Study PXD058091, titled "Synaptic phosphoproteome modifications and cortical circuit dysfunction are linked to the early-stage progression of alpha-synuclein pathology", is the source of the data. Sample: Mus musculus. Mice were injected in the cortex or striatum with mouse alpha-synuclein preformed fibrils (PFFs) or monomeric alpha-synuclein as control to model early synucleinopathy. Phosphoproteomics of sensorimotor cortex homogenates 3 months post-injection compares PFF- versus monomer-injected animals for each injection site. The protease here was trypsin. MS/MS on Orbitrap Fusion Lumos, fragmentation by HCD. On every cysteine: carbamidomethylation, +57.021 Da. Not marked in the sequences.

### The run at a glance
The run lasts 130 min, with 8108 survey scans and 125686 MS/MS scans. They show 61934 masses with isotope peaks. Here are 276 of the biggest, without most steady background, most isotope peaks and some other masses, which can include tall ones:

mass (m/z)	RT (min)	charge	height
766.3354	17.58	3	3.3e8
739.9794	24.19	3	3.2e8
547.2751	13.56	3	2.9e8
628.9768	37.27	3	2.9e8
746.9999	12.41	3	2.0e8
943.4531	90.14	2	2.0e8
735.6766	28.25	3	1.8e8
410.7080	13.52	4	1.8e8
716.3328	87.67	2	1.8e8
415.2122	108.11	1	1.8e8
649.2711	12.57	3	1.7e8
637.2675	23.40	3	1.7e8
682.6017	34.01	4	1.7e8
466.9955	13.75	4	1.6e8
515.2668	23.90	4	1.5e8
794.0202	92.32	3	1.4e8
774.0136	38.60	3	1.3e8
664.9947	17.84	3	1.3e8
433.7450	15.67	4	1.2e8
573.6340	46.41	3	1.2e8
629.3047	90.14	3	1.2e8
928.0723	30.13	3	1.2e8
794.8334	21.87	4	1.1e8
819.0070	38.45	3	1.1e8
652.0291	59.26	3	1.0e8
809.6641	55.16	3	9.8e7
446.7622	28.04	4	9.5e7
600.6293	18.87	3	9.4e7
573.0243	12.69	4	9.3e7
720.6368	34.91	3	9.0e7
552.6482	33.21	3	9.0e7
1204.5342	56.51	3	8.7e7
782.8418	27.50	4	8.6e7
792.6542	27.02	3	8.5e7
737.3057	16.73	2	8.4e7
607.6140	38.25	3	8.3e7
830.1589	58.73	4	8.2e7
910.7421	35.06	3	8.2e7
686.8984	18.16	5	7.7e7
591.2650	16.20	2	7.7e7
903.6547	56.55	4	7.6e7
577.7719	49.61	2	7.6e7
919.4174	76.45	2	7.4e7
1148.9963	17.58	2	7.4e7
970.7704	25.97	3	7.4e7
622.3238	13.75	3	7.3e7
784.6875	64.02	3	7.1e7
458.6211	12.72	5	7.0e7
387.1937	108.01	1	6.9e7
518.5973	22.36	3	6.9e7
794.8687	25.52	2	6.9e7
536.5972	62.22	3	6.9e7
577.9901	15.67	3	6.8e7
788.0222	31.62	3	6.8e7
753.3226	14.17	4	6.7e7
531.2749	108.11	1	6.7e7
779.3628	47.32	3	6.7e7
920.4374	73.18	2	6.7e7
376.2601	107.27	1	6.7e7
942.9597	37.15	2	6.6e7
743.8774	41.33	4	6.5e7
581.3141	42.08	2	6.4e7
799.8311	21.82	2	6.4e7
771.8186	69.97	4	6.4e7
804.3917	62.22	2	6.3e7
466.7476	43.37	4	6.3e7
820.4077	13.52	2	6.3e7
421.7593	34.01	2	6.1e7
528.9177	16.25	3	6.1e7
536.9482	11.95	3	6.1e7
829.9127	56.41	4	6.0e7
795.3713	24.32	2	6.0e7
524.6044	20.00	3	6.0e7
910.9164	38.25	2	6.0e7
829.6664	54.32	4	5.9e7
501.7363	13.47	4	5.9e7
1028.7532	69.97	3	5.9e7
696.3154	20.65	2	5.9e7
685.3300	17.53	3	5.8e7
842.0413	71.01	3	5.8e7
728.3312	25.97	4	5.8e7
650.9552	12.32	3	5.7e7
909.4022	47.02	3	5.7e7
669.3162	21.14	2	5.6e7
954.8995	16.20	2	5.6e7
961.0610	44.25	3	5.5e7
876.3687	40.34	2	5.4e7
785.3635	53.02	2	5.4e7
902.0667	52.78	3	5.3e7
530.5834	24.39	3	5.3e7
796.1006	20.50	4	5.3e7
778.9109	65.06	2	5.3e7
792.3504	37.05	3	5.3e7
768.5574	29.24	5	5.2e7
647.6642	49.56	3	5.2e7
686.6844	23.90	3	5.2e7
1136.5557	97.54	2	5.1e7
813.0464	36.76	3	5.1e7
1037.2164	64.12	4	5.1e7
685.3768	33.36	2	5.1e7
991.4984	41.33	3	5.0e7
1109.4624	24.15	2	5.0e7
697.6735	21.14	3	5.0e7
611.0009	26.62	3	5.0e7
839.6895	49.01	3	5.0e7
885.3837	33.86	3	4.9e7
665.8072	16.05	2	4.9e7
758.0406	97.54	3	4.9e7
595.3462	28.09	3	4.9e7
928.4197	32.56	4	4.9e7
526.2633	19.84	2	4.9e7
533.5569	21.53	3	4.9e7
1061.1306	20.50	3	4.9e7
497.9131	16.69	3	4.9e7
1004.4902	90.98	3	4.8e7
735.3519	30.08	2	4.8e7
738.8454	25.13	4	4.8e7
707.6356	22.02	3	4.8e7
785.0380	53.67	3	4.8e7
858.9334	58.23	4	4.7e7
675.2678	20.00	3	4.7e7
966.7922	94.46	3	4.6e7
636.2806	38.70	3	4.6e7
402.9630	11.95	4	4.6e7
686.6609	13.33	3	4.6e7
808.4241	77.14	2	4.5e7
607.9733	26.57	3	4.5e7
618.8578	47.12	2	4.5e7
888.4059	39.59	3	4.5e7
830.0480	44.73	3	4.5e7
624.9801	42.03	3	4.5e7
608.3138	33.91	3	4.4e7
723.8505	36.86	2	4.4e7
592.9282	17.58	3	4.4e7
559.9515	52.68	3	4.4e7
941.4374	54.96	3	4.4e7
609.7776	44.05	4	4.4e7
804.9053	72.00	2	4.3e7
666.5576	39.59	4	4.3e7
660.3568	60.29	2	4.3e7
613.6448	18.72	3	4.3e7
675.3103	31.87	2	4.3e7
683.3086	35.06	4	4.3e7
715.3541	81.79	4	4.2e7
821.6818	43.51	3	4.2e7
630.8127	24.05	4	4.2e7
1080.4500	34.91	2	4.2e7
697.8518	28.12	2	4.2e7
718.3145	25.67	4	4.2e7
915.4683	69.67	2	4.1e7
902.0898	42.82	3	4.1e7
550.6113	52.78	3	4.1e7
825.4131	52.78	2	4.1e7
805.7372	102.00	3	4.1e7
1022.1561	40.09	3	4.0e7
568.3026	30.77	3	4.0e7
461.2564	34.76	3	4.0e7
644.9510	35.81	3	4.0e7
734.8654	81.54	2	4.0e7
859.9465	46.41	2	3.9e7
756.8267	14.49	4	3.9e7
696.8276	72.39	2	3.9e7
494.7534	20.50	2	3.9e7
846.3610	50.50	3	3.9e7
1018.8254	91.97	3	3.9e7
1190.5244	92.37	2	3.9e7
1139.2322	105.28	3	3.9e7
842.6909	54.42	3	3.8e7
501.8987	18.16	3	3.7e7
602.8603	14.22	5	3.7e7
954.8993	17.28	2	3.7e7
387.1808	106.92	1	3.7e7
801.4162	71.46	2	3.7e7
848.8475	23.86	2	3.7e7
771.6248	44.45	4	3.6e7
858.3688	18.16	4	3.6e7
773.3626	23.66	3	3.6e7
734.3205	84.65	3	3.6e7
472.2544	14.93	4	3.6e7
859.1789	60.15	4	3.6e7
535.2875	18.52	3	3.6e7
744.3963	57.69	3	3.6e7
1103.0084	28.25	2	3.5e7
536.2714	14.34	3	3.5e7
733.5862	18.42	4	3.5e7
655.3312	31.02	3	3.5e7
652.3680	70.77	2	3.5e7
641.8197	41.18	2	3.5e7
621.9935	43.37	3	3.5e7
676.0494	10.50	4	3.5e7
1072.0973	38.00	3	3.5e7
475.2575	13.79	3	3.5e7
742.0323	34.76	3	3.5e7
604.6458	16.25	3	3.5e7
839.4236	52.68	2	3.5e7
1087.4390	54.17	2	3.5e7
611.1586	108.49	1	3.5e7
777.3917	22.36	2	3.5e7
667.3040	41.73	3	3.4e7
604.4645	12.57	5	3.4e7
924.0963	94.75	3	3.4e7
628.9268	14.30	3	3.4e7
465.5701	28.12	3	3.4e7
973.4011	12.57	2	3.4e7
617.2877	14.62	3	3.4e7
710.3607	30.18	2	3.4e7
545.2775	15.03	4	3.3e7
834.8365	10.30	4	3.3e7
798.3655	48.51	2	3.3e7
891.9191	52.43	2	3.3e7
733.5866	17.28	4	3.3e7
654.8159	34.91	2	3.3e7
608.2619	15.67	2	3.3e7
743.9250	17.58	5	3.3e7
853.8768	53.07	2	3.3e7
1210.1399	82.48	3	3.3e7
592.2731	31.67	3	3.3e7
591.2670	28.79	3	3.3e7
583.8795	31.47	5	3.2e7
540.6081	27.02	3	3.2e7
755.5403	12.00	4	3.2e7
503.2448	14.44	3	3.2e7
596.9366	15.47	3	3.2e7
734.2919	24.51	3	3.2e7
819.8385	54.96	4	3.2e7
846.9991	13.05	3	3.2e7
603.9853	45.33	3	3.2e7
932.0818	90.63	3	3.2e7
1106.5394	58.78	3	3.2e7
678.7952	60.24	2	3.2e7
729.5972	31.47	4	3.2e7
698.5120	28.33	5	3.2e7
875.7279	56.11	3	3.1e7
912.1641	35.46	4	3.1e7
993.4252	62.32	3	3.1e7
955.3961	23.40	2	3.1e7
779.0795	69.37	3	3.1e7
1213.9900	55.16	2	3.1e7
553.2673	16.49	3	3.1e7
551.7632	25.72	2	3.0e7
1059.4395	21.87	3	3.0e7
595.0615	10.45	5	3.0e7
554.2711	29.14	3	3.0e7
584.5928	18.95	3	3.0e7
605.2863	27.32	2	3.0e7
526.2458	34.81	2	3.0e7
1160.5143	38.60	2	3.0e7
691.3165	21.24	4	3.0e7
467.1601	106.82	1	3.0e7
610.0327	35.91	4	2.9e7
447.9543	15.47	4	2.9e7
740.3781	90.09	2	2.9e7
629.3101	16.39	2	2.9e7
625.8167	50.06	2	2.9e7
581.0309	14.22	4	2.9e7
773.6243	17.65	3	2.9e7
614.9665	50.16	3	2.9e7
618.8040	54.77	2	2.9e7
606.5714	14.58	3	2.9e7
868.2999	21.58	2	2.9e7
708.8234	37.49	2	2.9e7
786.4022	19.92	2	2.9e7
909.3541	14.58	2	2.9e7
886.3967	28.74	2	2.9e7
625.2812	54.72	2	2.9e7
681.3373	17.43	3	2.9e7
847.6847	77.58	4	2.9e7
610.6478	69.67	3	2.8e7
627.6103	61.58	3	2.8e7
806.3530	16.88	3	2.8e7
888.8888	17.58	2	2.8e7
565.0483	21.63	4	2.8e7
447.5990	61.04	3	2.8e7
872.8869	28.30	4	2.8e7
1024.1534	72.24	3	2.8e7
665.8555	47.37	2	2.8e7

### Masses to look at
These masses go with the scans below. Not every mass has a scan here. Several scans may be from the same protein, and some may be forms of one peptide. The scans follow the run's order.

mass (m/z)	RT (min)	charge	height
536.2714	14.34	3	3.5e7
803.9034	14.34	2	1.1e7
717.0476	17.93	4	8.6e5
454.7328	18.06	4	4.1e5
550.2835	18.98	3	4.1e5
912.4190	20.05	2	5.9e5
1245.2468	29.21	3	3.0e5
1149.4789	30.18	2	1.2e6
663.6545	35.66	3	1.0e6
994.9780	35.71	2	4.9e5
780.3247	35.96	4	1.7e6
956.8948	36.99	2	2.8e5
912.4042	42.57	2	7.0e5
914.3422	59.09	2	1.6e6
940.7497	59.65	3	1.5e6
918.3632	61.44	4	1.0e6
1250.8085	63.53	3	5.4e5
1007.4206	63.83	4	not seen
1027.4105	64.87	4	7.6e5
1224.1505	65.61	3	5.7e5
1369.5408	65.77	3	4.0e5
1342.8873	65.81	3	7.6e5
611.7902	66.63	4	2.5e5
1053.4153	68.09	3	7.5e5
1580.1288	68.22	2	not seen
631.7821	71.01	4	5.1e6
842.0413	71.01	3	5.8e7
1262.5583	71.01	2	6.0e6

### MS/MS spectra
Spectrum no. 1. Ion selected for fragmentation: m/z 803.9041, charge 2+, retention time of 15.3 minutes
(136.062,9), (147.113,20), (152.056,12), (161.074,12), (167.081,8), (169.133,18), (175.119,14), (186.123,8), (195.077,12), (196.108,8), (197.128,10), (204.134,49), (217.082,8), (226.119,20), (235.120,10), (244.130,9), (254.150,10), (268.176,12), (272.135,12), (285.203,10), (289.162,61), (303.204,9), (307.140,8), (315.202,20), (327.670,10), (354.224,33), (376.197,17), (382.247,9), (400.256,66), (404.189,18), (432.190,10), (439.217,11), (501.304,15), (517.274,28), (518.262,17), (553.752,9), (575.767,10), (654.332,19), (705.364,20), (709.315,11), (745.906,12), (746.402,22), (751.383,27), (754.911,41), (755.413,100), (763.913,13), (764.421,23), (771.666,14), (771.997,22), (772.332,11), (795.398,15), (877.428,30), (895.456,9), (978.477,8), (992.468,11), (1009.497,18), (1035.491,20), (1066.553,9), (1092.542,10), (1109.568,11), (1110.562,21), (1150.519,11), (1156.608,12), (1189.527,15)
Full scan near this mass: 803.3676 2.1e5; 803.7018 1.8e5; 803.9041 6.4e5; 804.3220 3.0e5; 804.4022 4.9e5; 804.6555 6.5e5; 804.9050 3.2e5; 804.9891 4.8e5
Top hit: KRS[Phospho]PTENVNTPVGK
Confidence in the match: fairly high
From: MAP kinase-activating death domain protein (Madd, Q80U28)
Peak annotations: 147.113 y1 | 204.134 y2 | 303.204 y3 | 400.256 y4 | 501.304 y5 | 285.203 b2 | 553.752 b9++ | 186.123 y2-H2O | 382.247 y4-H2O | 268.176 b2-NH3 | 354.224 b3-H3PO4 | 1109.568 b10-H3PO4 | 1189.527 b10-H2O | 754.911 p-H3PO4++ | 254.150 int(PVG)

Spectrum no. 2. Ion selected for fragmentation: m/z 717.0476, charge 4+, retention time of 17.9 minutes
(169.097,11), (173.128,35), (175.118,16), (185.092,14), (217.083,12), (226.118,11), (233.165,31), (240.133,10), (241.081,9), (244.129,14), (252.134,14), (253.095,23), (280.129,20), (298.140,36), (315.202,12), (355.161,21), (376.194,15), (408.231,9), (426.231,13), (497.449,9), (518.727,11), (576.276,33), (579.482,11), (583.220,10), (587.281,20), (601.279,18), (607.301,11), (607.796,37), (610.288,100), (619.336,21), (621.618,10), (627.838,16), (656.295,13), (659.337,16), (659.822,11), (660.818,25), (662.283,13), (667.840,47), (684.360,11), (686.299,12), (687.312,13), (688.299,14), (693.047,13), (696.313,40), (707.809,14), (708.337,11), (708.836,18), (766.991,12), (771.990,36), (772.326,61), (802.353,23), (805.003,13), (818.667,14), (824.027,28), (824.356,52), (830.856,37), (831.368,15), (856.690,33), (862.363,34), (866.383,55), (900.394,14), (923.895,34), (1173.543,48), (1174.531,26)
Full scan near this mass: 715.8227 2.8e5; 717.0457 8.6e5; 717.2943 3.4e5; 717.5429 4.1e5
Top hit: S[Phospho]LDGVSENHDAGPDGDKREDDAESGGR
Confidence in the match: fairly high
From: a variant or close relative of Band 4.1-like protein 1 (Epb41l1, Q9Z2H5)
Peak annotations: 175.118 y1 | 376.194 y4 | 576.276 y6 | 610.288 y11++ | 696.313 y13++ | 802.353 y15++ | 830.856 y16++ | 866.383 y17++ | 923.895 y18++ | 771.990 y22+++ | 824.027 y24+++ | 862.363 y25+++ | 280.129 y6-NH3++ | 601.279 y11-H2O++ | 687.312 y13-H2O++ | 298.140 b3-H3PO4 | 355.161 b4-H3PO4 | 253.095 a2 | 217.083 int(SE) | 226.118 int(AGP) | 244.129 int(DK) | 772.326 y22+++ isotope | 824.356 y24+++ isotope

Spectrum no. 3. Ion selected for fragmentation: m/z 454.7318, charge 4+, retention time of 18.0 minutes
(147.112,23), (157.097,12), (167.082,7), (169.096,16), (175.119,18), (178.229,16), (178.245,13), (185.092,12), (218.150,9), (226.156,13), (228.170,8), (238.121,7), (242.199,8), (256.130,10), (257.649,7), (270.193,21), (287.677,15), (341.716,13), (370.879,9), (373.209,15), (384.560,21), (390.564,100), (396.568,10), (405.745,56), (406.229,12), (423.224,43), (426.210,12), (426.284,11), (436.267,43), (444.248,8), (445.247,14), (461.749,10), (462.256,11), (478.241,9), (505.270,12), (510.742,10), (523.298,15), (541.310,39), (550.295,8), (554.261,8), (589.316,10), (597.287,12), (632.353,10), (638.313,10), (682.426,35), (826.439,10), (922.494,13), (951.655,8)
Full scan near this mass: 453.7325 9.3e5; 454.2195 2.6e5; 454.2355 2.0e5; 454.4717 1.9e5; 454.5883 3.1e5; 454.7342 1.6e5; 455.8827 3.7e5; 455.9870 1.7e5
Top hit: RLPSSPASPSPKGT[Phospho]PEK
Confidence in the match: low
Runners-up: RLPSSPASPS[Phospho]PKGTPEK [low]
The peaks do not settle the modification site.
From: Band 4.1-like protein 1 (Epb41l1, Q9Z2H5)
Peak annotations (best match): 147.112 y1 | 373.209 y3 | 510.742 y9++ | 554.261 y10++ | 638.313 y12++ | 270.193 b2 | 541.310 b5 | 922.494 y9-H3PO4 | 461.749 y9-H3PO4++ | 505.270 y10-H3PO4++ | 589.316 y12-H3PO4++ | 175.119 b3-H2O++ | 436.267 b4-H2O | 523.298 b5-H2O | 242.199 a2 | 238.121 int(SPA-H2O) | 256.130 int(SPA)

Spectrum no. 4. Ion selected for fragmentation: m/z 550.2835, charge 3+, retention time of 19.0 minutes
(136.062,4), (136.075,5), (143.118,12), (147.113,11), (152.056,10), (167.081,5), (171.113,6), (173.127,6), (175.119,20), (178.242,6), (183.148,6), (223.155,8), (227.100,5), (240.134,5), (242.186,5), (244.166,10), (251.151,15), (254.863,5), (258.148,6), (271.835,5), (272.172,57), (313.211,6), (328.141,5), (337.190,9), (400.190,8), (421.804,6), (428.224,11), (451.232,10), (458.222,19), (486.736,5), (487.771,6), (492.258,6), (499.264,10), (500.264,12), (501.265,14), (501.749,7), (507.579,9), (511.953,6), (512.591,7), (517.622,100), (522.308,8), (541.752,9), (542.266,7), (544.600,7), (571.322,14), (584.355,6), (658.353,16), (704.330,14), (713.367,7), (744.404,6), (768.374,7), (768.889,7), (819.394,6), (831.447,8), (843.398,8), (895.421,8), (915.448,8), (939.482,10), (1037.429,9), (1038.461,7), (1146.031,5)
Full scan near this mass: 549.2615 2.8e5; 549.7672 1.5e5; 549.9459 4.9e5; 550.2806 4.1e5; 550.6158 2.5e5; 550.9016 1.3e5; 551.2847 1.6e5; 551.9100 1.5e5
Top hit: IKELKPEQETT[Phospho]PR
Confidence in the match: fairly high
Runners-up: IKELKPEQET[Phospho]TPR [very low]
The peaks do not settle the modification site.
From: Band 4.1-like protein 1 (Epb41l1, Q9Z2H5)
Peak annotations (best match): 175.119 y1 | 272.172 y2 | 1037.429 y8 | 704.330 y11++ | 768.374 y12++ | 512.591 y12+++ | 242.186 b2 | 517.622 p-H3PO4+++ | 544.600 p-NH3+++

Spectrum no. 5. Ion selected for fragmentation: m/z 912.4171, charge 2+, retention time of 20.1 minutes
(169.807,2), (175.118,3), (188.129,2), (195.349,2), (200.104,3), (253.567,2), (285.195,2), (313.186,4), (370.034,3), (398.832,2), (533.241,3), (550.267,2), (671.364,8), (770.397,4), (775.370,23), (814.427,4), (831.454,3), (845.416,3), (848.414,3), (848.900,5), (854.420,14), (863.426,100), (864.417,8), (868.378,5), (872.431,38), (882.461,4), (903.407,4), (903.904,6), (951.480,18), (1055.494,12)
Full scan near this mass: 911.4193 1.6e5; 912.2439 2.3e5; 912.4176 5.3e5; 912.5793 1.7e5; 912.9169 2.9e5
Top hit: AGALMARPNS[Phospho]PQSSGSGR
Confidence in the match: fairly high
From: Ankyrin repeat domain-containing protein 63 (Ankrd63, A2ARS0)
Peak annotations: 175.118 y1 | 775.370 y8 | 200.104 b3 | 313.186 b4 | 671.364 b7 | 882.461 b9 | 1055.494 y11-H3PO4 | 868.378 y17-NH3++ | 951.480 b10-H3PO4 | 285.195 a4 | 863.426 p-H3PO4++ | 903.407 p-H2O++ | 903.904 p-NH3++

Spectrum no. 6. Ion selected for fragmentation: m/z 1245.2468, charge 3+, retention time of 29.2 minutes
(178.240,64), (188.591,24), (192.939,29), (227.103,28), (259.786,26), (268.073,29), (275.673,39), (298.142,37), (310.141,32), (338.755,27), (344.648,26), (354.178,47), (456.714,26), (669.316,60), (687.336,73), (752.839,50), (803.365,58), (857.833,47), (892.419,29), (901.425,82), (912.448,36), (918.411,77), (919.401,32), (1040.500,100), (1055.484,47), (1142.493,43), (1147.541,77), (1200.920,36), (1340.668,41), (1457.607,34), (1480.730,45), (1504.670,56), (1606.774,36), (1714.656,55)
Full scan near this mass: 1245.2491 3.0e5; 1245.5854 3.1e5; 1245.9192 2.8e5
Top hit: KAQEETPQQPEAAAAVTT[Phospho]PVTPAGHSHPETNSNEK via the M+1 peak
Confidence in the match: low
Runners-up: KAQEETPQQPEAAAAVT[Phospho]TPVTPAGHSHPETNSNEK via the M+1 peak [very low]; KAQEETPQQPEAAAAVTTPVT[Phospho]PAGHSHPETNSNEK via the M+1 peak [very low]
The peaks do not settle the modification site.
From: Band 4.1-like protein 1 (Epb41l1, Q9Z2H5)
Peak annotations (best match): 918.411 y8 | 1055.484 y9 | 1142.493 y10 | 1504.670 y14 | 752.839 y14++ | 803.365 y15++ | 901.425 y17++ | 687.336 b6 | 912.448 b8 | 1040.500 b9 | 669.316 b12++ | 892.419 y17-H2O++ | 227.103 int(PE) | 354.178 int(PQQ)

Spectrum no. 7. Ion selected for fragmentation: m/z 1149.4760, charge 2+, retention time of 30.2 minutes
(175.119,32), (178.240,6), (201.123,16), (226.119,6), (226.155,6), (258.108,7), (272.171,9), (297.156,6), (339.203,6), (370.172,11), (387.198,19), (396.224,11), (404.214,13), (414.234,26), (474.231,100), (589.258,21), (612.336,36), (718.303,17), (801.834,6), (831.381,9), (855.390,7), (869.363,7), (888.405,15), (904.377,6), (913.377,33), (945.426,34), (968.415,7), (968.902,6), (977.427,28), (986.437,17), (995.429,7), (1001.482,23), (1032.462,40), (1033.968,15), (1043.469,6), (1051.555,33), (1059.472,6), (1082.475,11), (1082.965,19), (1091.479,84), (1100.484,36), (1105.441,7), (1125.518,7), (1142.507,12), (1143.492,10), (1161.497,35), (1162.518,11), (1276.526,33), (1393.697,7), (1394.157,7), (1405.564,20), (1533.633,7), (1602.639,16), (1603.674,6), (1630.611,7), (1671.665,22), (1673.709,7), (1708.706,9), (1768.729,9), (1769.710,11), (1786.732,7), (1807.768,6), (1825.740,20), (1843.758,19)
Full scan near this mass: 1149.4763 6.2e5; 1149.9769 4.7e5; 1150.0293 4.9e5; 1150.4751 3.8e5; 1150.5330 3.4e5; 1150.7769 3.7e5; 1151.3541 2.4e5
Top hit: DLKGPSS[Phospho]QEDESGGLEDSPDR
Confidence in the match: medium
Runners-up: DLKGPS[Phospho]SQEDESGGLEDSPDR [very low]
The peaks do not settle the modification site.
From: Band 4.1-like protein 1 (Epb41l1, Q9Z2H5)
Peak annotations (best match): 175.119 y1 | 387.198 y3 | 474.231 y4 | 589.258 y5 | 718.303 y6 | 831.381 y7 | 888.405 y8 | 945.426 y9 | 1032.462 y10 | 1161.497 y11 | 1276.526 y12 | 1405.564 y13 | 1533.633 y14 | 414.234 b4 | 370.172 y3-NH3 | 1143.492 y11-H2O | 1602.639 y15-H3PO4 | 801.834 y15-H3PO4++ | 1786.732 y17-H3PO4 | 1843.758 y18-H3PO4 | 986.437 y19-H3PO4++ | 1082.965 y20-H2O++ | 339.203 b3-H2O | 396.224 b4-H2O | 201.123 a2 | 1100.484 p-H3PO4++ | 258.108 int(QE)

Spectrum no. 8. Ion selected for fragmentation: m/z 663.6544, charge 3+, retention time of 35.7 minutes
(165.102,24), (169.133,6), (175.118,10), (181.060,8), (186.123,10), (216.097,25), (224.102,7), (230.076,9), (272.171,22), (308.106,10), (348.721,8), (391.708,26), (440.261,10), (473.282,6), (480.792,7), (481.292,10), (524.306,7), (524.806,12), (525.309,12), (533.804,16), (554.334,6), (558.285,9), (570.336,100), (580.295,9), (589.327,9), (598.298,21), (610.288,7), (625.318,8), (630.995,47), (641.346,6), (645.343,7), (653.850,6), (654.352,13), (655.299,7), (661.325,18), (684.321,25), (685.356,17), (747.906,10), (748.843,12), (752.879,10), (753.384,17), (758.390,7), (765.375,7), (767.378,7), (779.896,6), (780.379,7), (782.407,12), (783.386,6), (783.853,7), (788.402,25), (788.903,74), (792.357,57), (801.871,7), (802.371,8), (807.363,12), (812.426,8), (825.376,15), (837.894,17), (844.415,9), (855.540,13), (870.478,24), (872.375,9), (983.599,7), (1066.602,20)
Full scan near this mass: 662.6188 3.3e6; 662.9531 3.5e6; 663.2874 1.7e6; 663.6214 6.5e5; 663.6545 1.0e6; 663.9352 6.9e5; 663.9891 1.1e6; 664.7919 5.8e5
Top hit: S[Phospho]PTENVNTPVGKDPGLAGR
Confidence in the match: fairly high
From: MAP kinase-activating death domain protein (Madd, Q80U28)
Peak annotations: 175.118 y1 | 473.282 y5 | 570.336 y6 | 685.356 y7 | 870.478 y9 | 1066.602 y11 | 533.804 y11++ | 641.346 y13++ | 747.906 y15++ | 812.426 y16++ | 610.288 b6-H3PO4 | 825.376 b8-H3PO4 | 661.325 b13-H3PO4++ | 630.995 p-H3PO4+++

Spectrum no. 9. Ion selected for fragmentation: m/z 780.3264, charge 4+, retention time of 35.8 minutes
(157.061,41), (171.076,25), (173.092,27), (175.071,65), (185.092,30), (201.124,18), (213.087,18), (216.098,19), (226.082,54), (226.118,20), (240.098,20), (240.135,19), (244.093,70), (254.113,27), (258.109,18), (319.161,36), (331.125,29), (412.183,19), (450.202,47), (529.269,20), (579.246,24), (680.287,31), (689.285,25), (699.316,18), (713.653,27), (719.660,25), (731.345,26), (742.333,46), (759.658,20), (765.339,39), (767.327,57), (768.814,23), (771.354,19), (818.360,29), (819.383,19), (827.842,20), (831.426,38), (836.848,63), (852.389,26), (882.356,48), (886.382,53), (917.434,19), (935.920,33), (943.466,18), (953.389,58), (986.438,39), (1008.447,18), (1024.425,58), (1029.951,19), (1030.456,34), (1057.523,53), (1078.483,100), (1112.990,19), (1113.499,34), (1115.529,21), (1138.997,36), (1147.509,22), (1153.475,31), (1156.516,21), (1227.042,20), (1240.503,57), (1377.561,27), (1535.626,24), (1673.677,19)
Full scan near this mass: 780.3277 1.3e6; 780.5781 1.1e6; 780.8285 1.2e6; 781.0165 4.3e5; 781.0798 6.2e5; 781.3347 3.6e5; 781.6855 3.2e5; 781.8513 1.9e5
Top hit: SSSSTTASSS[Phospho]PSTVVHSAHSEAADSTEMGDK
Confidence in the match: medium
Runners-up: SSSSTTASS[Phospho]SPSTVVHSAHSEAADSTEMGDK [very low]; SSSSTTAS[Phospho]SSPSTVVHSAHSEAADSTEMGDK [very low]
The peaks do not settle the modification site.
From: MAP kinase-activating death domain protein (Madd, Q80U28)
Peak annotations (best match): 319.161 y3 | 450.202 y4 | 579.246 y5 | 680.287 y6 | 767.327 y7 | 882.356 y8 | 953.389 y9 | 1024.425 y10 | 1153.475 y11 | 1240.503 y12 | 1377.561 y13 | 689.285 y13++ | 1535.626 y15 | 836.848 y16++ | 886.382 y17++ | 935.920 y18++ | 986.438 y19++ | 1029.951 y20++ | 1078.483 y21++ | 175.071 b2 | 827.842 y16-H2O++ | 1112.990 y22-H3PO4++ | 1156.516 y23-H3PO4++ | 157.061 b2-H2O | 244.093 b3-H2O | 331.125 b4-H2O | 173.092 int(TA) | 185.092 int(PS) | 201.124 int(TV) | 258.109 int(AAD) | 1030.456 y20++ isotope | 1113.499 y22-H3PO4++ isotope

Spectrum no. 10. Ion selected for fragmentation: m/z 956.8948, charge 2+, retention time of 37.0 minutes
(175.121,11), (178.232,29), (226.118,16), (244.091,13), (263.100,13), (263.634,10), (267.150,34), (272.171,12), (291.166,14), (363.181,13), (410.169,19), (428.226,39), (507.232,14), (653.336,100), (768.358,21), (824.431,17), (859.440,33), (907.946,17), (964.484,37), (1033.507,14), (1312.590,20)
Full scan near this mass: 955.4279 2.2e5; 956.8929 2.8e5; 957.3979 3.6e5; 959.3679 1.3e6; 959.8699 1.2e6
Top hit: FFDENES[Phospho]PVDPQHGSK
Confidence in the match: fairly high
From: Protein GOLM2 (Golm2, Q6P2L7)
Peak annotations: 291.166 y3 | 428.226 y4 | 653.336 y6 | 768.358 y7 | 964.484 y9 | 410.169 b3 | 1033.507 y10-H3PO4 | 267.150 a2 | 226.118 int(PQ) | 244.091 int(EN) | 263.100 int(FD) | 507.232 int(PQHGS)

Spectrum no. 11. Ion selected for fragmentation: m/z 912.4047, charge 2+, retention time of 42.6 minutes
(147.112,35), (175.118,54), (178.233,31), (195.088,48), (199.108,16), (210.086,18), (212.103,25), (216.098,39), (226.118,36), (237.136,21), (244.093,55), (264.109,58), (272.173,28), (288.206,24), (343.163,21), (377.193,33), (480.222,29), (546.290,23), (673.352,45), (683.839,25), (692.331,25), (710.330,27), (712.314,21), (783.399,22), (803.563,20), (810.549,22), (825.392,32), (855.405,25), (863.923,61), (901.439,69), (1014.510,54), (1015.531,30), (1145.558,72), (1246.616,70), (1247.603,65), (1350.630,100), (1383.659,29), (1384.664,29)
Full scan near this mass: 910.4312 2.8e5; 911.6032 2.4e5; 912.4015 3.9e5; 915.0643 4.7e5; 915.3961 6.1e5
Top hit: NEVHTMLGQST[Phospho]EEIR
Confidence in the match: low
Runners-up: NEVHTMLGQS[Phospho]TEEIR [low]
The peaks do not settle the modification site.
From: Apolipoprotein E (Apoe, P08226)
Peak annotations (best match): 175.118 y1 | 288.206 y2 | 546.290 y4 | 244.093 b2 | 343.163 b3 | 480.222 b4 | 712.314 b6 | 825.392 b7 | 901.439 y8-H3PO4 | 1014.510 y9-H3PO4 | 1145.558 y10-H3PO4 | 1246.616 y11-H3PO4 | 1383.659 y12-H3PO4 | 692.331 y12-H3PO4++ | 216.098 a2 | 237.136 int(VH) | 1384.664 y12-H3PO4 isotope

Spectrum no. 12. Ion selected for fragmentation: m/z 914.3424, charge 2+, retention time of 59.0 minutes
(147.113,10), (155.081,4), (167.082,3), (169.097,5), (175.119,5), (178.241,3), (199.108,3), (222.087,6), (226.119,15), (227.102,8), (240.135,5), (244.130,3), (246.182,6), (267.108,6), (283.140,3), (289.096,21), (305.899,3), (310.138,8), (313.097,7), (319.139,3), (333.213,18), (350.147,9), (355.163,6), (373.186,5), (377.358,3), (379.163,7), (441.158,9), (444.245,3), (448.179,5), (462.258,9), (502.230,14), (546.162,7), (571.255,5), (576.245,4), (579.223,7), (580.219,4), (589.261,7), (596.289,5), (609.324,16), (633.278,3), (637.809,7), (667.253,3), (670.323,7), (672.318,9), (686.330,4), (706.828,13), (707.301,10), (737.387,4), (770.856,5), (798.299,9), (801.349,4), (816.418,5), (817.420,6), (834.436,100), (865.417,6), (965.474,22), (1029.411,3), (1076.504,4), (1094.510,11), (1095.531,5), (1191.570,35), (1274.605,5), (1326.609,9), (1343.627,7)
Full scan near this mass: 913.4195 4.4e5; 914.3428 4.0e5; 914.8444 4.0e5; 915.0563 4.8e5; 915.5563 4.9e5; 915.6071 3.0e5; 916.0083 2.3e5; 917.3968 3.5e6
Top hit: GACS[Phospho]T[Phospho]PEMPQFESVK
Confidence in the match: high
From: Band 4.1-like protein 1 (Epb41l1, Q9Z2H5)
Peak annotations: 147.113 y1 | 246.182 y2 | 333.213 y3 | 462.258 y4 | 609.324 y5 | 737.387 y6 | 834.436 y7 | 965.474 y8 | 1094.510 y9 | 1191.570 y10 | 596.289 y10++ | 289.096 b3 | 444.245 y4-H2O | 816.418 y7-H2O | 1076.504 y9-H2O | 1274.605 y11-H3PO4 | 637.809 y11-H3PO4++ | 199.108 int(PE-CO) | 226.119 int(PQ) | 227.102 int(PE) | 373.186 int(PQF) | 502.230 int(PQFE) | 589.261 int(PQFES)

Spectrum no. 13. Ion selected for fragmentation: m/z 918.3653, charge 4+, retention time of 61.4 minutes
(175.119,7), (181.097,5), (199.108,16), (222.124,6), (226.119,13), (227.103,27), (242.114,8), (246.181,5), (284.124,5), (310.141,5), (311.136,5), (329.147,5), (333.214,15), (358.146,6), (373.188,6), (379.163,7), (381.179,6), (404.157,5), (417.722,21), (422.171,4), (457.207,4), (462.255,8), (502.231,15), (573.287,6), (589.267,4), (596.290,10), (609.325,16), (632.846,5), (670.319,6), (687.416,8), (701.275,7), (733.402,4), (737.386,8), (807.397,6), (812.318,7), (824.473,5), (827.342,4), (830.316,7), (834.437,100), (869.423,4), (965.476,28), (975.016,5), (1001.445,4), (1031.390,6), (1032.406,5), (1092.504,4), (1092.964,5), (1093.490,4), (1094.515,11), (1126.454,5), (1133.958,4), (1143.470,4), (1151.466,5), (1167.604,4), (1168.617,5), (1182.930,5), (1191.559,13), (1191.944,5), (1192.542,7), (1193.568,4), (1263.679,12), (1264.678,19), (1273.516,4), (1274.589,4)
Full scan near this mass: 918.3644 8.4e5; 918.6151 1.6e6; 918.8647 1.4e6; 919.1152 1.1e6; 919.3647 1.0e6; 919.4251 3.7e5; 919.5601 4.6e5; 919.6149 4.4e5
Relative to scan 12, the neutral mass is about 1842.76 Da heavier. The peaks in common include scan 12's y3, y4, y5, y6, y7, y8, y9 and y10++.
Top hit: GPSSQEDESGGLEDS[Phospho]PDRGACST[Phospho]PEMPQFESVK
Confidence in the match: low
Runners-up: GPSSQEDESGGLEDS[Phospho]PDRGACS[Phospho]TPEMPQFESVK [very low]; GPSSQEDESGGLEDSPDRGACS[Phospho]T[Phospho]PEMPQFESVK [very low]
The peaks do not settle the modification site.
From: Band 4.1-like protein 1 (Epb41l1, Q9Z2H5)
Peak annotations (best match): 246.181 y2 | 333.214 y3 | 462.255 y4 | 609.325 y5 | 737.386 y6 | 834.437 y7 | 417.722 y7++ | 965.476 y8 | 1094.515 y9 | 596.290 y10++ | 242.114 b3 | 329.147 b4 | 457.207 b5 | 701.275 b7 | 830.316 b8 | 1031.390 b11 | 1273.516 b13 | 1092.964 y19-H3PO4++ | 311.136 b4-H2O | 1126.454 b12-H2O | 199.108 int(PE-CO) | 226.119 int(PQ) | 227.103 int(PE) | 358.146 int(PEM) | 373.188 int(PQF) | 502.231 int(PQFE)

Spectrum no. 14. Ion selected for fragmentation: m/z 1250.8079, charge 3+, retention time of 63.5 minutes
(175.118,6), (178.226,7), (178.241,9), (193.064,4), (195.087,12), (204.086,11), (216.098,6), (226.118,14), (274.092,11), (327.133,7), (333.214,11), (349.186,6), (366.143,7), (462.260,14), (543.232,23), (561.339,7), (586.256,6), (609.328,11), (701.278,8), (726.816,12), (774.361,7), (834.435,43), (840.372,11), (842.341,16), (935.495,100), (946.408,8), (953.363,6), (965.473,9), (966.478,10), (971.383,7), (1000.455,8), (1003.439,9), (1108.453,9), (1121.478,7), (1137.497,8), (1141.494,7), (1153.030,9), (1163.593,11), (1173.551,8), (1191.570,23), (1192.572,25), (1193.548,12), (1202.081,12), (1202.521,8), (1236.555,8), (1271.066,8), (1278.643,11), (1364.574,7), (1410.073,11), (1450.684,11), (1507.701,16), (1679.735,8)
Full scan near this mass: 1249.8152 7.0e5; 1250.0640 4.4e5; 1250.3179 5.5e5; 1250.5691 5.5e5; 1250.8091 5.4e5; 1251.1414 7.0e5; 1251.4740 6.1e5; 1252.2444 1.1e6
Top hit: GPSSQEDES[Phospho]GGLEDS[Phospho]PDRGACST[Phospho]PEMPQFESVK
Confidence in the match: very low
Runners-up: GPSSQEDESGGLEDS[Phospho]PDRGACS[Phospho]T[Phospho]PEMPQFESVK [very low]; GPSSQEDES[Phospho]GGLEDS[Phospho]PDRGACS[Phospho]TPEMPQFESVK [very low]; GPSSQEDES[Phospho]GGLEDSPDRGACS[Phospho]T[Phospho]PEMPQFESVK [very low]
The peaks do not settle the modification site.
From: Band 4.1-like protein 1 (Epb41l1, Q9Z2H5), if the peptide is right
Peak annotations (best match): 333.214 y3 | 462.260 y4 | 609.328 y5 | 834.435 y7 | 965.473 y8 | 1191.570 y10 | 586.256 b6 | 701.278 b7 | 1173.551 y10-H2O | 953.363 b18-H3PO4++ | 966.478 y8 isotope | 1192.572 y10 isotope

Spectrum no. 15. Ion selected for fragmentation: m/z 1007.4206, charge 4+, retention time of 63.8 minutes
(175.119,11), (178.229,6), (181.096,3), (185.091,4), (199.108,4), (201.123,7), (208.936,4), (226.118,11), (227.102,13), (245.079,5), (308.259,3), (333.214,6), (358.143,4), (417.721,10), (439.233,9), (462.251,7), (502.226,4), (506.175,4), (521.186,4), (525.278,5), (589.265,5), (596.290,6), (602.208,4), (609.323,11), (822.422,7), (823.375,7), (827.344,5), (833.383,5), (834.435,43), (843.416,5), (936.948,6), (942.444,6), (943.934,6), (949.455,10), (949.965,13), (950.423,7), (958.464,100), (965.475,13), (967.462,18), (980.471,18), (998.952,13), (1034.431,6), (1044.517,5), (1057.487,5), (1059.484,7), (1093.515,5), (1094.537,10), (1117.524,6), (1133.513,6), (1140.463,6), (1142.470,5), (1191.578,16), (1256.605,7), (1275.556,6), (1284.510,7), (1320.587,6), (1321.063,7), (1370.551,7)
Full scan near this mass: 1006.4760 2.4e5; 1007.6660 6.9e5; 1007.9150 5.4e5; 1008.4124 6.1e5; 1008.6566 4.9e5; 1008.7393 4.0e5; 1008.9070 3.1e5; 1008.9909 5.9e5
Top hit: DLKGPSSQEDESGGLEDS[Phospho]PDRGACST[Phospho]PEMPQFESVK
Confidence in the match: low
Runners-up: DLKGPSSQEDESGGLEDS[Phospho]PDRGACS[Phospho]TPEMPQFESVK [very low]; DLKGPSSQEDES[Phospho]GGLEDSPDRGACST[Phospho]PEMPQFESVK [very low]; DLKGPSSQEDES[Phospho]GGLEDS[Phospho]PDRGACSTPEMPQFESVK [very low]
The peaks do not settle the modification site.
From: Band 4.1-like protein 1 (Epb41l1, Q9Z2H5), if the peptide is right
Peak annotations (best match): 333.214 y3 | 462.251 y4 | 609.323 y5 | 834.435 y7 | 417.721 y7++ | 965.475 y8 | 1191.578 y10 | 596.290 y10++ | 942.444 b9 | 1057.487 b10 | 1140.463 b21++ | 1284.510 b24++ | 199.108 b4-NH3++ | 1370.551 b14-NH3 | 201.123 a2 | 358.143 int(PEM) | 502.226 int(PQFE) | 589.265 int(PQFES)

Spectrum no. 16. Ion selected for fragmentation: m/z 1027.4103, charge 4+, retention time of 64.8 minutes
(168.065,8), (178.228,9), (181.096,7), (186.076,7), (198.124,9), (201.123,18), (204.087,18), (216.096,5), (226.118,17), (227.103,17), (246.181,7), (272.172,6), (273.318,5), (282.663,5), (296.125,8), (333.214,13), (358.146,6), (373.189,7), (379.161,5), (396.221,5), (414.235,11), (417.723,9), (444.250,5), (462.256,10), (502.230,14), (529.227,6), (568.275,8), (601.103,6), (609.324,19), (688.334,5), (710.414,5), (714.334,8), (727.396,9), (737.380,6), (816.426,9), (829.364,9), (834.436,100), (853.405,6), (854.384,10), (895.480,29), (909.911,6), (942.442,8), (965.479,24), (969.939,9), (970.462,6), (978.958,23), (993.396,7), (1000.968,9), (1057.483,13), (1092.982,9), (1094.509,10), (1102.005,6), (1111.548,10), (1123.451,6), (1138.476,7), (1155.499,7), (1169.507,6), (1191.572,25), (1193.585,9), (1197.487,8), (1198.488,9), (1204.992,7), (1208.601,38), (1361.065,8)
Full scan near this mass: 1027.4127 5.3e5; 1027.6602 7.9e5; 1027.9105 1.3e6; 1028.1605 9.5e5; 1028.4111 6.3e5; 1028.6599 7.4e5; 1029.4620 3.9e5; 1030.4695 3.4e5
Top hit: DLKGPSSQEDESGGLEDS[Phospho]PDRGACS[Phospho]T[Phospho]PEMPQFESVK
Confidence in the match: low
Runners-up: DLKGPSSQEDES[Phospho]GGLEDS[Phospho]PDRGACST[Phospho]PEMPQFESVK [very low]; DLKGPSSQEDES[Phospho]GGLEDSPDRGACS[Phospho]T[Phospho]PEMPQFESVK [very low]; DLKGPSSQEDES[Phospho]GGLEDS[Phospho]PDRGACS[Phospho]TPEMPQFESVK [very low]
The peaks do not settle the modification site.
From: Band 4.1-like protein 1 (Epb41l1, Q9Z2H5)
Peak annotations (best match): 246.181 y2 | 333.214 y3 | 462.256 y4 | 609.324 y5 | 737.380 y6 | 834.436 y7 | 417.723 y7++ | 965.479 y8 | 1094.509 y9 | 1191.572 y10 | 414.235 b4 | 942.442 b9 | 1057.483 b10 | 444.250 y4-H2O | 816.426 y7-H2O | 396.221 b4-H2O | 1169.507 b11-NH3 | 1155.499 b23-H3PO4++ | 201.123 a2 | 198.124 int(PQ-CO) | 216.096 int(SQ) | 226.118 int(PQ) | 227.103 int(PE) | 358.146 int(PEM) | 373.189 int(PQF) | 502.230 int(PQFE) | 529.227 int(PSSQE) | 688.334 int(PQFESV)

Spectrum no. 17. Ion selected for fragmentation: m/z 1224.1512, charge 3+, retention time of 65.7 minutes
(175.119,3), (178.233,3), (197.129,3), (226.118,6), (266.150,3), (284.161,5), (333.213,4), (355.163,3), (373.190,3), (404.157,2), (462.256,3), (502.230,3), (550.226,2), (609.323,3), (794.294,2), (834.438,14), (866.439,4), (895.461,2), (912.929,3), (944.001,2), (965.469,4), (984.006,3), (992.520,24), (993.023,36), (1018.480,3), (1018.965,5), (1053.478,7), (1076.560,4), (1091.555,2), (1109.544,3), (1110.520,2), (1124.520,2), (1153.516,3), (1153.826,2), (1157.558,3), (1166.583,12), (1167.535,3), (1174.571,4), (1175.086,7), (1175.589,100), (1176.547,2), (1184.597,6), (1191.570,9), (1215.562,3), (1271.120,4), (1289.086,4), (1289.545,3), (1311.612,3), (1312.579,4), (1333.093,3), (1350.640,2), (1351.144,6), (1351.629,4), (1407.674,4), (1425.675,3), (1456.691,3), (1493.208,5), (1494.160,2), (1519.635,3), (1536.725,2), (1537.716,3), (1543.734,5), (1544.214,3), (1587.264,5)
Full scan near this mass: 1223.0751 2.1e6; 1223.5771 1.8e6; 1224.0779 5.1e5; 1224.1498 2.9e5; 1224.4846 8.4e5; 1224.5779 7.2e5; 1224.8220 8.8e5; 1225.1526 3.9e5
Top hit: GPS[Phospho]SQEDESGGLEDS[Phospho]PDRGACSTPEMPQFESVK
Confidence in the match: very low
Runners-up: GPSS[Phospho]QEDESGGLEDS[Phospho]PDRGACSTPEMPQFESVK [very low]; GPS[Phospho]SQEDESGGLEDSPDRGACST[Phospho]PEMPQFESVK [very low]; GPSS[Phospho]QEDESGGLEDSPDRGACST[Phospho]PEMPQFESVK [very low]
The peaks do not settle the modification site.
From: Band 4.1-like protein 1 (Epb41l1, Q9Z2H5), if the peptide is right
Peak annotations (best match): 333.213 y3 | 462.256 y4 | 609.323 y5 | 834.438 y7 | 965.469 y8 | 1191.570 y10

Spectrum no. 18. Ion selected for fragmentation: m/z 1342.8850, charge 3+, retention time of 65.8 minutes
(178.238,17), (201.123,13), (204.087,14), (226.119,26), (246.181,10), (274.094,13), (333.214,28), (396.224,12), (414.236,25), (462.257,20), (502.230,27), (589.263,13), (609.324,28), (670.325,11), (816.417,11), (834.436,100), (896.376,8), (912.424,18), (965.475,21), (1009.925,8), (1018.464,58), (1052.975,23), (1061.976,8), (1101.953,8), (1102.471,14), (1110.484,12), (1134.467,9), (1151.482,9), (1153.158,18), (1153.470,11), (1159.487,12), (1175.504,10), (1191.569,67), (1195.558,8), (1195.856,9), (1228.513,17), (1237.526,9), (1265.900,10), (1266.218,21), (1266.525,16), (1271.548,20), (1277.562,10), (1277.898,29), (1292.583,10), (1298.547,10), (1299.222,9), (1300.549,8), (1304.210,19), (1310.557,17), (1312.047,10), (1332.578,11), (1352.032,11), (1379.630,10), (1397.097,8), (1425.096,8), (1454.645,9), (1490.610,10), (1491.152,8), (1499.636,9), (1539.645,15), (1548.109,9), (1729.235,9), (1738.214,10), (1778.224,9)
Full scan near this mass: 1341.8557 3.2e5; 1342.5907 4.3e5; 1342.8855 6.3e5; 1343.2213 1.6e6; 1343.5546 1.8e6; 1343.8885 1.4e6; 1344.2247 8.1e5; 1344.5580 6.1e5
Top hit: DLKGPSS[Phospho]QEDESGGLEDS[Phospho]PDRGACSTPEMPQFESVK
Confidence in the match: low
Runners-up: DLKGPS[Phospho]SQEDESGGLEDS[Phospho]PDRGACSTPEMPQFESVK [very low]; DLKGPSSQEDES[Phospho]GGLEDS[Phospho]PDRGACSTPEMPQFESVK [very low]
The peaks do not settle the modification site.
From: Band 4.1-like protein 1 (Epb41l1, Q9Z2H5)
Peak annotations (best match): 246.181 y2 | 333.214 y3 | 462.257 y4 | 609.324 y5 | 834.436 y7 | 965.475 y8 | 1191.569 y10 | 912.424 y16++ | 1018.464 y18++ | 1101.953 y19++ | 1159.487 y20++ | 414.236 b4 | 816.417 y7-H2O | 1052.975 y19-H3PO4++ | 1110.484 y20-H3PO4++ | 1271.548 y22-H2O++ | 1300.549 y23-NH3++ | 396.224 b4-H2O | 1548.109 b29-H3PO4++ | 201.123 a2 | 226.119 int(PQ) | 502.230 int(PQFE) | 589.263 int(PQFES)

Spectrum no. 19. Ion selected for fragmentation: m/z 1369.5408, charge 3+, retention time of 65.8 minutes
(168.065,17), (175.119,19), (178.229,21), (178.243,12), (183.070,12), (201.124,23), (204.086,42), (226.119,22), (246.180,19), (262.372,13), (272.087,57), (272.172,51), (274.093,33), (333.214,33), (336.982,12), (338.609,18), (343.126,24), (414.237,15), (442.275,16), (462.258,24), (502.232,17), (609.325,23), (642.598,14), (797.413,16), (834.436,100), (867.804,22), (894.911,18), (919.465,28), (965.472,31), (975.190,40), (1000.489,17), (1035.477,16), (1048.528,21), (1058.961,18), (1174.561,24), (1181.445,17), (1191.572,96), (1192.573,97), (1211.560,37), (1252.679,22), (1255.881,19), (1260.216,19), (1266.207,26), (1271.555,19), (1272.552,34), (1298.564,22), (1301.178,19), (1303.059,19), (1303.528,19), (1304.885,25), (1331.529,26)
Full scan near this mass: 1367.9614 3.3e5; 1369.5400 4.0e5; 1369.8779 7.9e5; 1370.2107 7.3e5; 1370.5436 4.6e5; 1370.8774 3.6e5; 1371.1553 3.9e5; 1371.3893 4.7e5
Top hit: DLKGPS[Phospho]SQEDESGGLEDS[Phospho]PDRGACST[Phospho]PEMPQFESVK
Confidence in the match: very low
Runners-up: DLKGPSS[Phospho]QEDESGGLEDS[Phospho]PDRGACST[Phospho]PEMPQFESVK [very low]; DLKGPSSQEDES[Phospho]GGLEDS[Phospho]PDRGACST[Phospho]PEMPQFESVK [very low]; DLKGPS[Phospho]SQEDESGGLEDS[Phospho]PDRGACS[Phospho]TPEMPQFESVK [very low]
The peaks do not settle the modification site.
From: Band 4.1-like protein 1 (Epb41l1, Q9Z2H5), if the peptide is right
Peak annotations (best match): 246.180 y2 | 333.214 y3 | 462.258 y4 | 609.325 y5 | 834.436 y7 | 965.472 y8 | 1191.572 y10 | 414.237 b4 | 1174.561 y10-NH3 | 201.124 a2 | 502.232 int(PQFE) | 1192.573 y10 isotope

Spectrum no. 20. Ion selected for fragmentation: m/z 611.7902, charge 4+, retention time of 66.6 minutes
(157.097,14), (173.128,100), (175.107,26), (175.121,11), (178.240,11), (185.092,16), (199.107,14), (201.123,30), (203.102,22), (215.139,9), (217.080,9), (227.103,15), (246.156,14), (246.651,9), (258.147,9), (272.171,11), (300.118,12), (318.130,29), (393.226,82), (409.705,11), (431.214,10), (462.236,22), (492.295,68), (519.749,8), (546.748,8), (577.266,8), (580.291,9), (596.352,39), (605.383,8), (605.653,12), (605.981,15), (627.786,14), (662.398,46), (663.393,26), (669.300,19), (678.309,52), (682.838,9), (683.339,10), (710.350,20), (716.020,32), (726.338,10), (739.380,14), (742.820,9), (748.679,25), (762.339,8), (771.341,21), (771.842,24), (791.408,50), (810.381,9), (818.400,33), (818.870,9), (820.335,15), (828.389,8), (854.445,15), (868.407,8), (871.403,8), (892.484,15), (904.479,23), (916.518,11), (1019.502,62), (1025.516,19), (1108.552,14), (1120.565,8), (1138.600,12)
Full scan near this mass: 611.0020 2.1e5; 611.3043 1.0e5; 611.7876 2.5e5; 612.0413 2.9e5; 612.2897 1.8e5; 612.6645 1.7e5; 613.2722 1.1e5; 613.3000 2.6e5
Top hit: SLPELDRDKS[Phospho]DSETEGLVFAR
Confidence in the match: low
Runners-up: SLPELDRDKSDS[Phospho]ETEGLVFAR [very low]
The peaks do not settle the modification site.
From: a variant or close relative of Band 4.1-like protein 1 (Epb41l1, Q9Z2H5)
Peak annotations (best match): 175.121 y1 | 246.156 y2 | 393.226 y3 | 492.295 y4 | 246.651 y4++ | 605.383 y5 | 662.398 y6 | 892.484 y8 | 1108.552 y10 | 748.679 y19+++ | 201.123 b2 | 871.403 b16-H3PO4++ | 173.128 a2 | 300.118 int(SET-H2O) | 318.130 int(SET)

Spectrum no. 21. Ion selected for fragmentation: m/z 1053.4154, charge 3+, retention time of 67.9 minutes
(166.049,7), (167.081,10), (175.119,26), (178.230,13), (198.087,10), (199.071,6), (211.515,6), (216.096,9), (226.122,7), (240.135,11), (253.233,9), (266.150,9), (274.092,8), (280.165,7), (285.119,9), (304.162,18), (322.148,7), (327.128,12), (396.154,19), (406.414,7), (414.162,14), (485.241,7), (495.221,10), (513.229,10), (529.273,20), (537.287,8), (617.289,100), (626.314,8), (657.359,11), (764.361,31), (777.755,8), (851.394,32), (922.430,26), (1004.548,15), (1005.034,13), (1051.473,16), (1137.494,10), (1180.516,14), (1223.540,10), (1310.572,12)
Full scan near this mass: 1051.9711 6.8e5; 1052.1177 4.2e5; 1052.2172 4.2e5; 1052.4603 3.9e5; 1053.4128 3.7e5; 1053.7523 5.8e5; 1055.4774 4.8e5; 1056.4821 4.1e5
Top hit: ESQS[Phospho]VLIADGDGSEVS[Phospho]DEEEASFPSEER
Confidence in the match: very low
Runners-up: ESQSVLIADGDGS[Phospho]EVS[Phospho]DEEEASFPSEER [very low]; ES[Phospho]QSVLIADGDGSEVS[Phospho]DEEEASFPSEER [very low]; ESQS[Phospho]VLIADGDGS[Phospho]EVSDEEEASFPSEER [very low]
The peaks do not settle the modification site.
From: Cyclin-G-associated kinase (Gak, Q99KY4), if the peptide is right
Peak annotations (best match): 175.119 y1 | 304.162 y2 | 617.289 y5 | 764.361 y6 | 851.394 y7 | 922.430 y8 | 1051.473 y9 | 1180.516 y10 | 199.071 b2-H2O | 327.128 b3-H2O | 414.162 b4-H3PO4 | 513.229 b5-H3PO4 | 626.314 b6-H3PO4

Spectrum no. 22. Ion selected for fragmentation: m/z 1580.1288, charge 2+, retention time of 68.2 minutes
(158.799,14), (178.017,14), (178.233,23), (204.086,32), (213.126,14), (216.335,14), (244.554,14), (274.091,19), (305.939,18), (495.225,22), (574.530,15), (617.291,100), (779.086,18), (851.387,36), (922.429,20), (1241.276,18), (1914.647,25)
Top hit: ESQS[Phospho]VLIADGDGSEVS[Phospho]DEEEASFPSEER via the M+1 peak
Confidence in the match: very low
Runners-up: ES[Phospho]QSVLIADGDGSEVS[Phospho]DEEEASFPSEER via the M+1 peak [very low]; ESQS[Phospho]VLIADGDGS[Phospho]EVSDEEEASFPSEER via the M+1 peak [very low]; ES[Phospho]QSVLIADGDGS[Phospho]EVSDEEEASFPSEER via the M+1 peak [very low]
The peaks do not settle the modification site.
From: Cyclin-G-associated kinase (Gak, Q99KY4), if the peptide is right
Peak annotations (best match): 617.291 y5 | 851.387 y7 | 922.429 y8

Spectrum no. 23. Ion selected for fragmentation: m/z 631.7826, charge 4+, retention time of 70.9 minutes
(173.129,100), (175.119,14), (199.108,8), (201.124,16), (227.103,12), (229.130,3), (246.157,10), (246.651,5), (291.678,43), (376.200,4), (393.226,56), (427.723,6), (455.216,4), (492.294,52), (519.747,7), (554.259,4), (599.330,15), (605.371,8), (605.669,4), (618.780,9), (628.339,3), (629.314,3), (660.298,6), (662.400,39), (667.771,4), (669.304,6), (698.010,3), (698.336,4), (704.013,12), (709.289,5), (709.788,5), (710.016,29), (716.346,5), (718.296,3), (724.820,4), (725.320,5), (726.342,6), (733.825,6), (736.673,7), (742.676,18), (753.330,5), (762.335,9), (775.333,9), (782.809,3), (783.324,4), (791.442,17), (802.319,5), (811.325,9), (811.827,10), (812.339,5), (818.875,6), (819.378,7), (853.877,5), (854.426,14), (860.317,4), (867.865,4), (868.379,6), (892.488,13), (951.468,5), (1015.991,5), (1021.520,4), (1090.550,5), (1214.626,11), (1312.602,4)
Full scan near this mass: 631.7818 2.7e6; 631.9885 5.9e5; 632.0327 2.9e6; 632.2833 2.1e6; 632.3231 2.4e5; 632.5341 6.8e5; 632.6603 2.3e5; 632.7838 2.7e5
Top hit: SLPELDRDKS[Phospho]DS[Phospho]ETEGLVFAR
Confidence in the match: fairly high
Runners-up: S[Phospho]LPELDRDKSDS[Phospho]ETEGLVFAR [very low]
The peaks do not settle the modification site.
From: a variant or close relative of Band 4.1-like protein 1 (Epb41l1, Q9Z2H5)
Peak annotations (best match): 175.119 y1 | 246.157 y2 | 393.226 y3 | 492.294 y4 | 246.651 y4++ | 662.400 y6 | 791.442 y7 | 892.488 y8 | 775.333 y19+++ | 201.124 b2 | 229.130 y2-NH3 | 376.200 y3-NH3 | 1090.550 y10-H3PO4 | 455.216 b8-NH3++ | 173.129 a2 | 199.108 int(PE-CO) | 227.103 int(PE) | 726.342 int(PELDRD)

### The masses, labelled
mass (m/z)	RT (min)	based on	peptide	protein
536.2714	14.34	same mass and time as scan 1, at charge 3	KRS[Phospho]PTENVNTPVGK	Madd
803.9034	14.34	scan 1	KRS[Phospho]PTENVNTPVGK	Madd
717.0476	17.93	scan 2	S[Phospho]LDGVSENHDAGPDGDKREDDAESGGR	a variant or close relative of Epb41l1
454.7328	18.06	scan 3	RLPSSPASPSPKGT[Phospho]PEK (site uncertain)	Epb41l1
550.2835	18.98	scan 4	IKELKPEQETT[Phospho]PR (site uncertain)	Epb41l1
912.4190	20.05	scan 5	AGALMARPNS[Phospho]PQSSGSGR	Ankrd63
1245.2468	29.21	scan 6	KAQEETPQQPEAAAAVTT[Phospho]PVTPAGHSHPETNSNEK via the M+1 peak (site uncertain)	Epb41l1
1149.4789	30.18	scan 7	DLKGPSS[Phospho]QEDESGGLEDSPDR (site uncertain)	Epb41l1
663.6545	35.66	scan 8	S[Phospho]PTENVNTPVGKDPGLAGR	Madd
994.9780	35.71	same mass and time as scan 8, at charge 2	S[Phospho]PTENVNTPVGKDPGLAGR	Madd
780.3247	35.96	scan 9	SSSSTTASSS[Phospho]PSTVVHSAHSEAADSTEMGDK (site uncertain)	Madd
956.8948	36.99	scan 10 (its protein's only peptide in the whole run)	FFDENES[Phospho]PVDPQHGSK	Golm2 (rests on one peptide)
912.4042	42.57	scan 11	NEVHTMLGQST[Phospho]EEIR (site uncertain)	Apoe
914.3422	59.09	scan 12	GACS[Phospho]T[Phospho]PEMPQFESVK	Epb41l1
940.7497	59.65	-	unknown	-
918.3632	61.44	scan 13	GPSSQEDESGGLEDS[Phospho]PDRGACST[Phospho]PEMPQFESVK (site uncertain)	Epb41l1
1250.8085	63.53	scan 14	GPSSQEDES[Phospho]GGLEDS[Phospho]PDRGACST[Phospho]PEMPQFESVK (only a guess)	Epb41l1, if the peptide is right
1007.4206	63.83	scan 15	DLKGPSSQEDESGGLEDS[Phospho]PDRGACST[Phospho]PEMPQFESVK (only a guess)	Epb41l1, if the peptide is right
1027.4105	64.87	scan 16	DLKGPSSQEDESGGLEDS[Phospho]PDRGACS[Phospho]T[Phospho]PEMPQFESVK (site uncertain)	Epb41l1
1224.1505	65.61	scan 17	GPS[Phospho]SQEDESGGLEDS[Phospho]PDRGACSTPEMPQFESVK (only a guess)	Epb41l1, if the peptide is right
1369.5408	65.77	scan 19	DLKGPS[Phospho]SQEDESGGLEDS[Phospho]PDRGACST[Phospho]PEMPQFESVK (only a guess)	Epb41l1, if the peptide is right
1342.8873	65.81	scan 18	DLKGPSS[Phospho]QEDESGGLEDS[Phospho]PDRGACSTPEMPQFESVK (site uncertain)	Epb41l1
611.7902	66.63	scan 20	SLPELDRDKS[Phospho]DSETEGLVFAR (site uncertain)	a variant or close relative of Epb41l1
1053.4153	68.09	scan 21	ESQS[Phospho]VLIADGDGSEVS[Phospho]DEEEASFPSEER (only a guess)	Gak, if the peptide is right
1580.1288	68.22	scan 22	ESQS[Phospho]VLIADGDGSEVS[Phospho]DEEEASFPSEER via the M+1 peak (only a guess)	Gak, if the peptide is right
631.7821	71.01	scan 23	SLPELDRDKS[Phospho]DS[Phospho]ETEGLVFAR (site uncertain)	a variant or close relative of Epb41l1
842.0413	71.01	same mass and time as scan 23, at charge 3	SLPELDRDKS[Phospho]DS[Phospho]ETEGLVFAR (site uncertain)	a variant or close relative of Epb41l1
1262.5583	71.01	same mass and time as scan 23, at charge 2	SLPELDRDKS[Phospho]DS[Phospho]ETEGLVFAR (site uncertain)	a variant or close relative of Epb41l1

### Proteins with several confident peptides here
- Scans 1, 8 and 9: 3 peptides of MAP kinase-activating death domain protein (Madd, Q80U28). These scans cover residues 699-729 and 1056-1076 of its 1577 residues.
- Scans 2, 3, 4, 6, 7, 12, 13, 16, 18, 20 and 23: 9 peptides of Band 4.1-like protein 1 (Epb41l1, Q9Z2H5) or of its close relatives. Scans 14, 15, 17 and 19 may belong here too.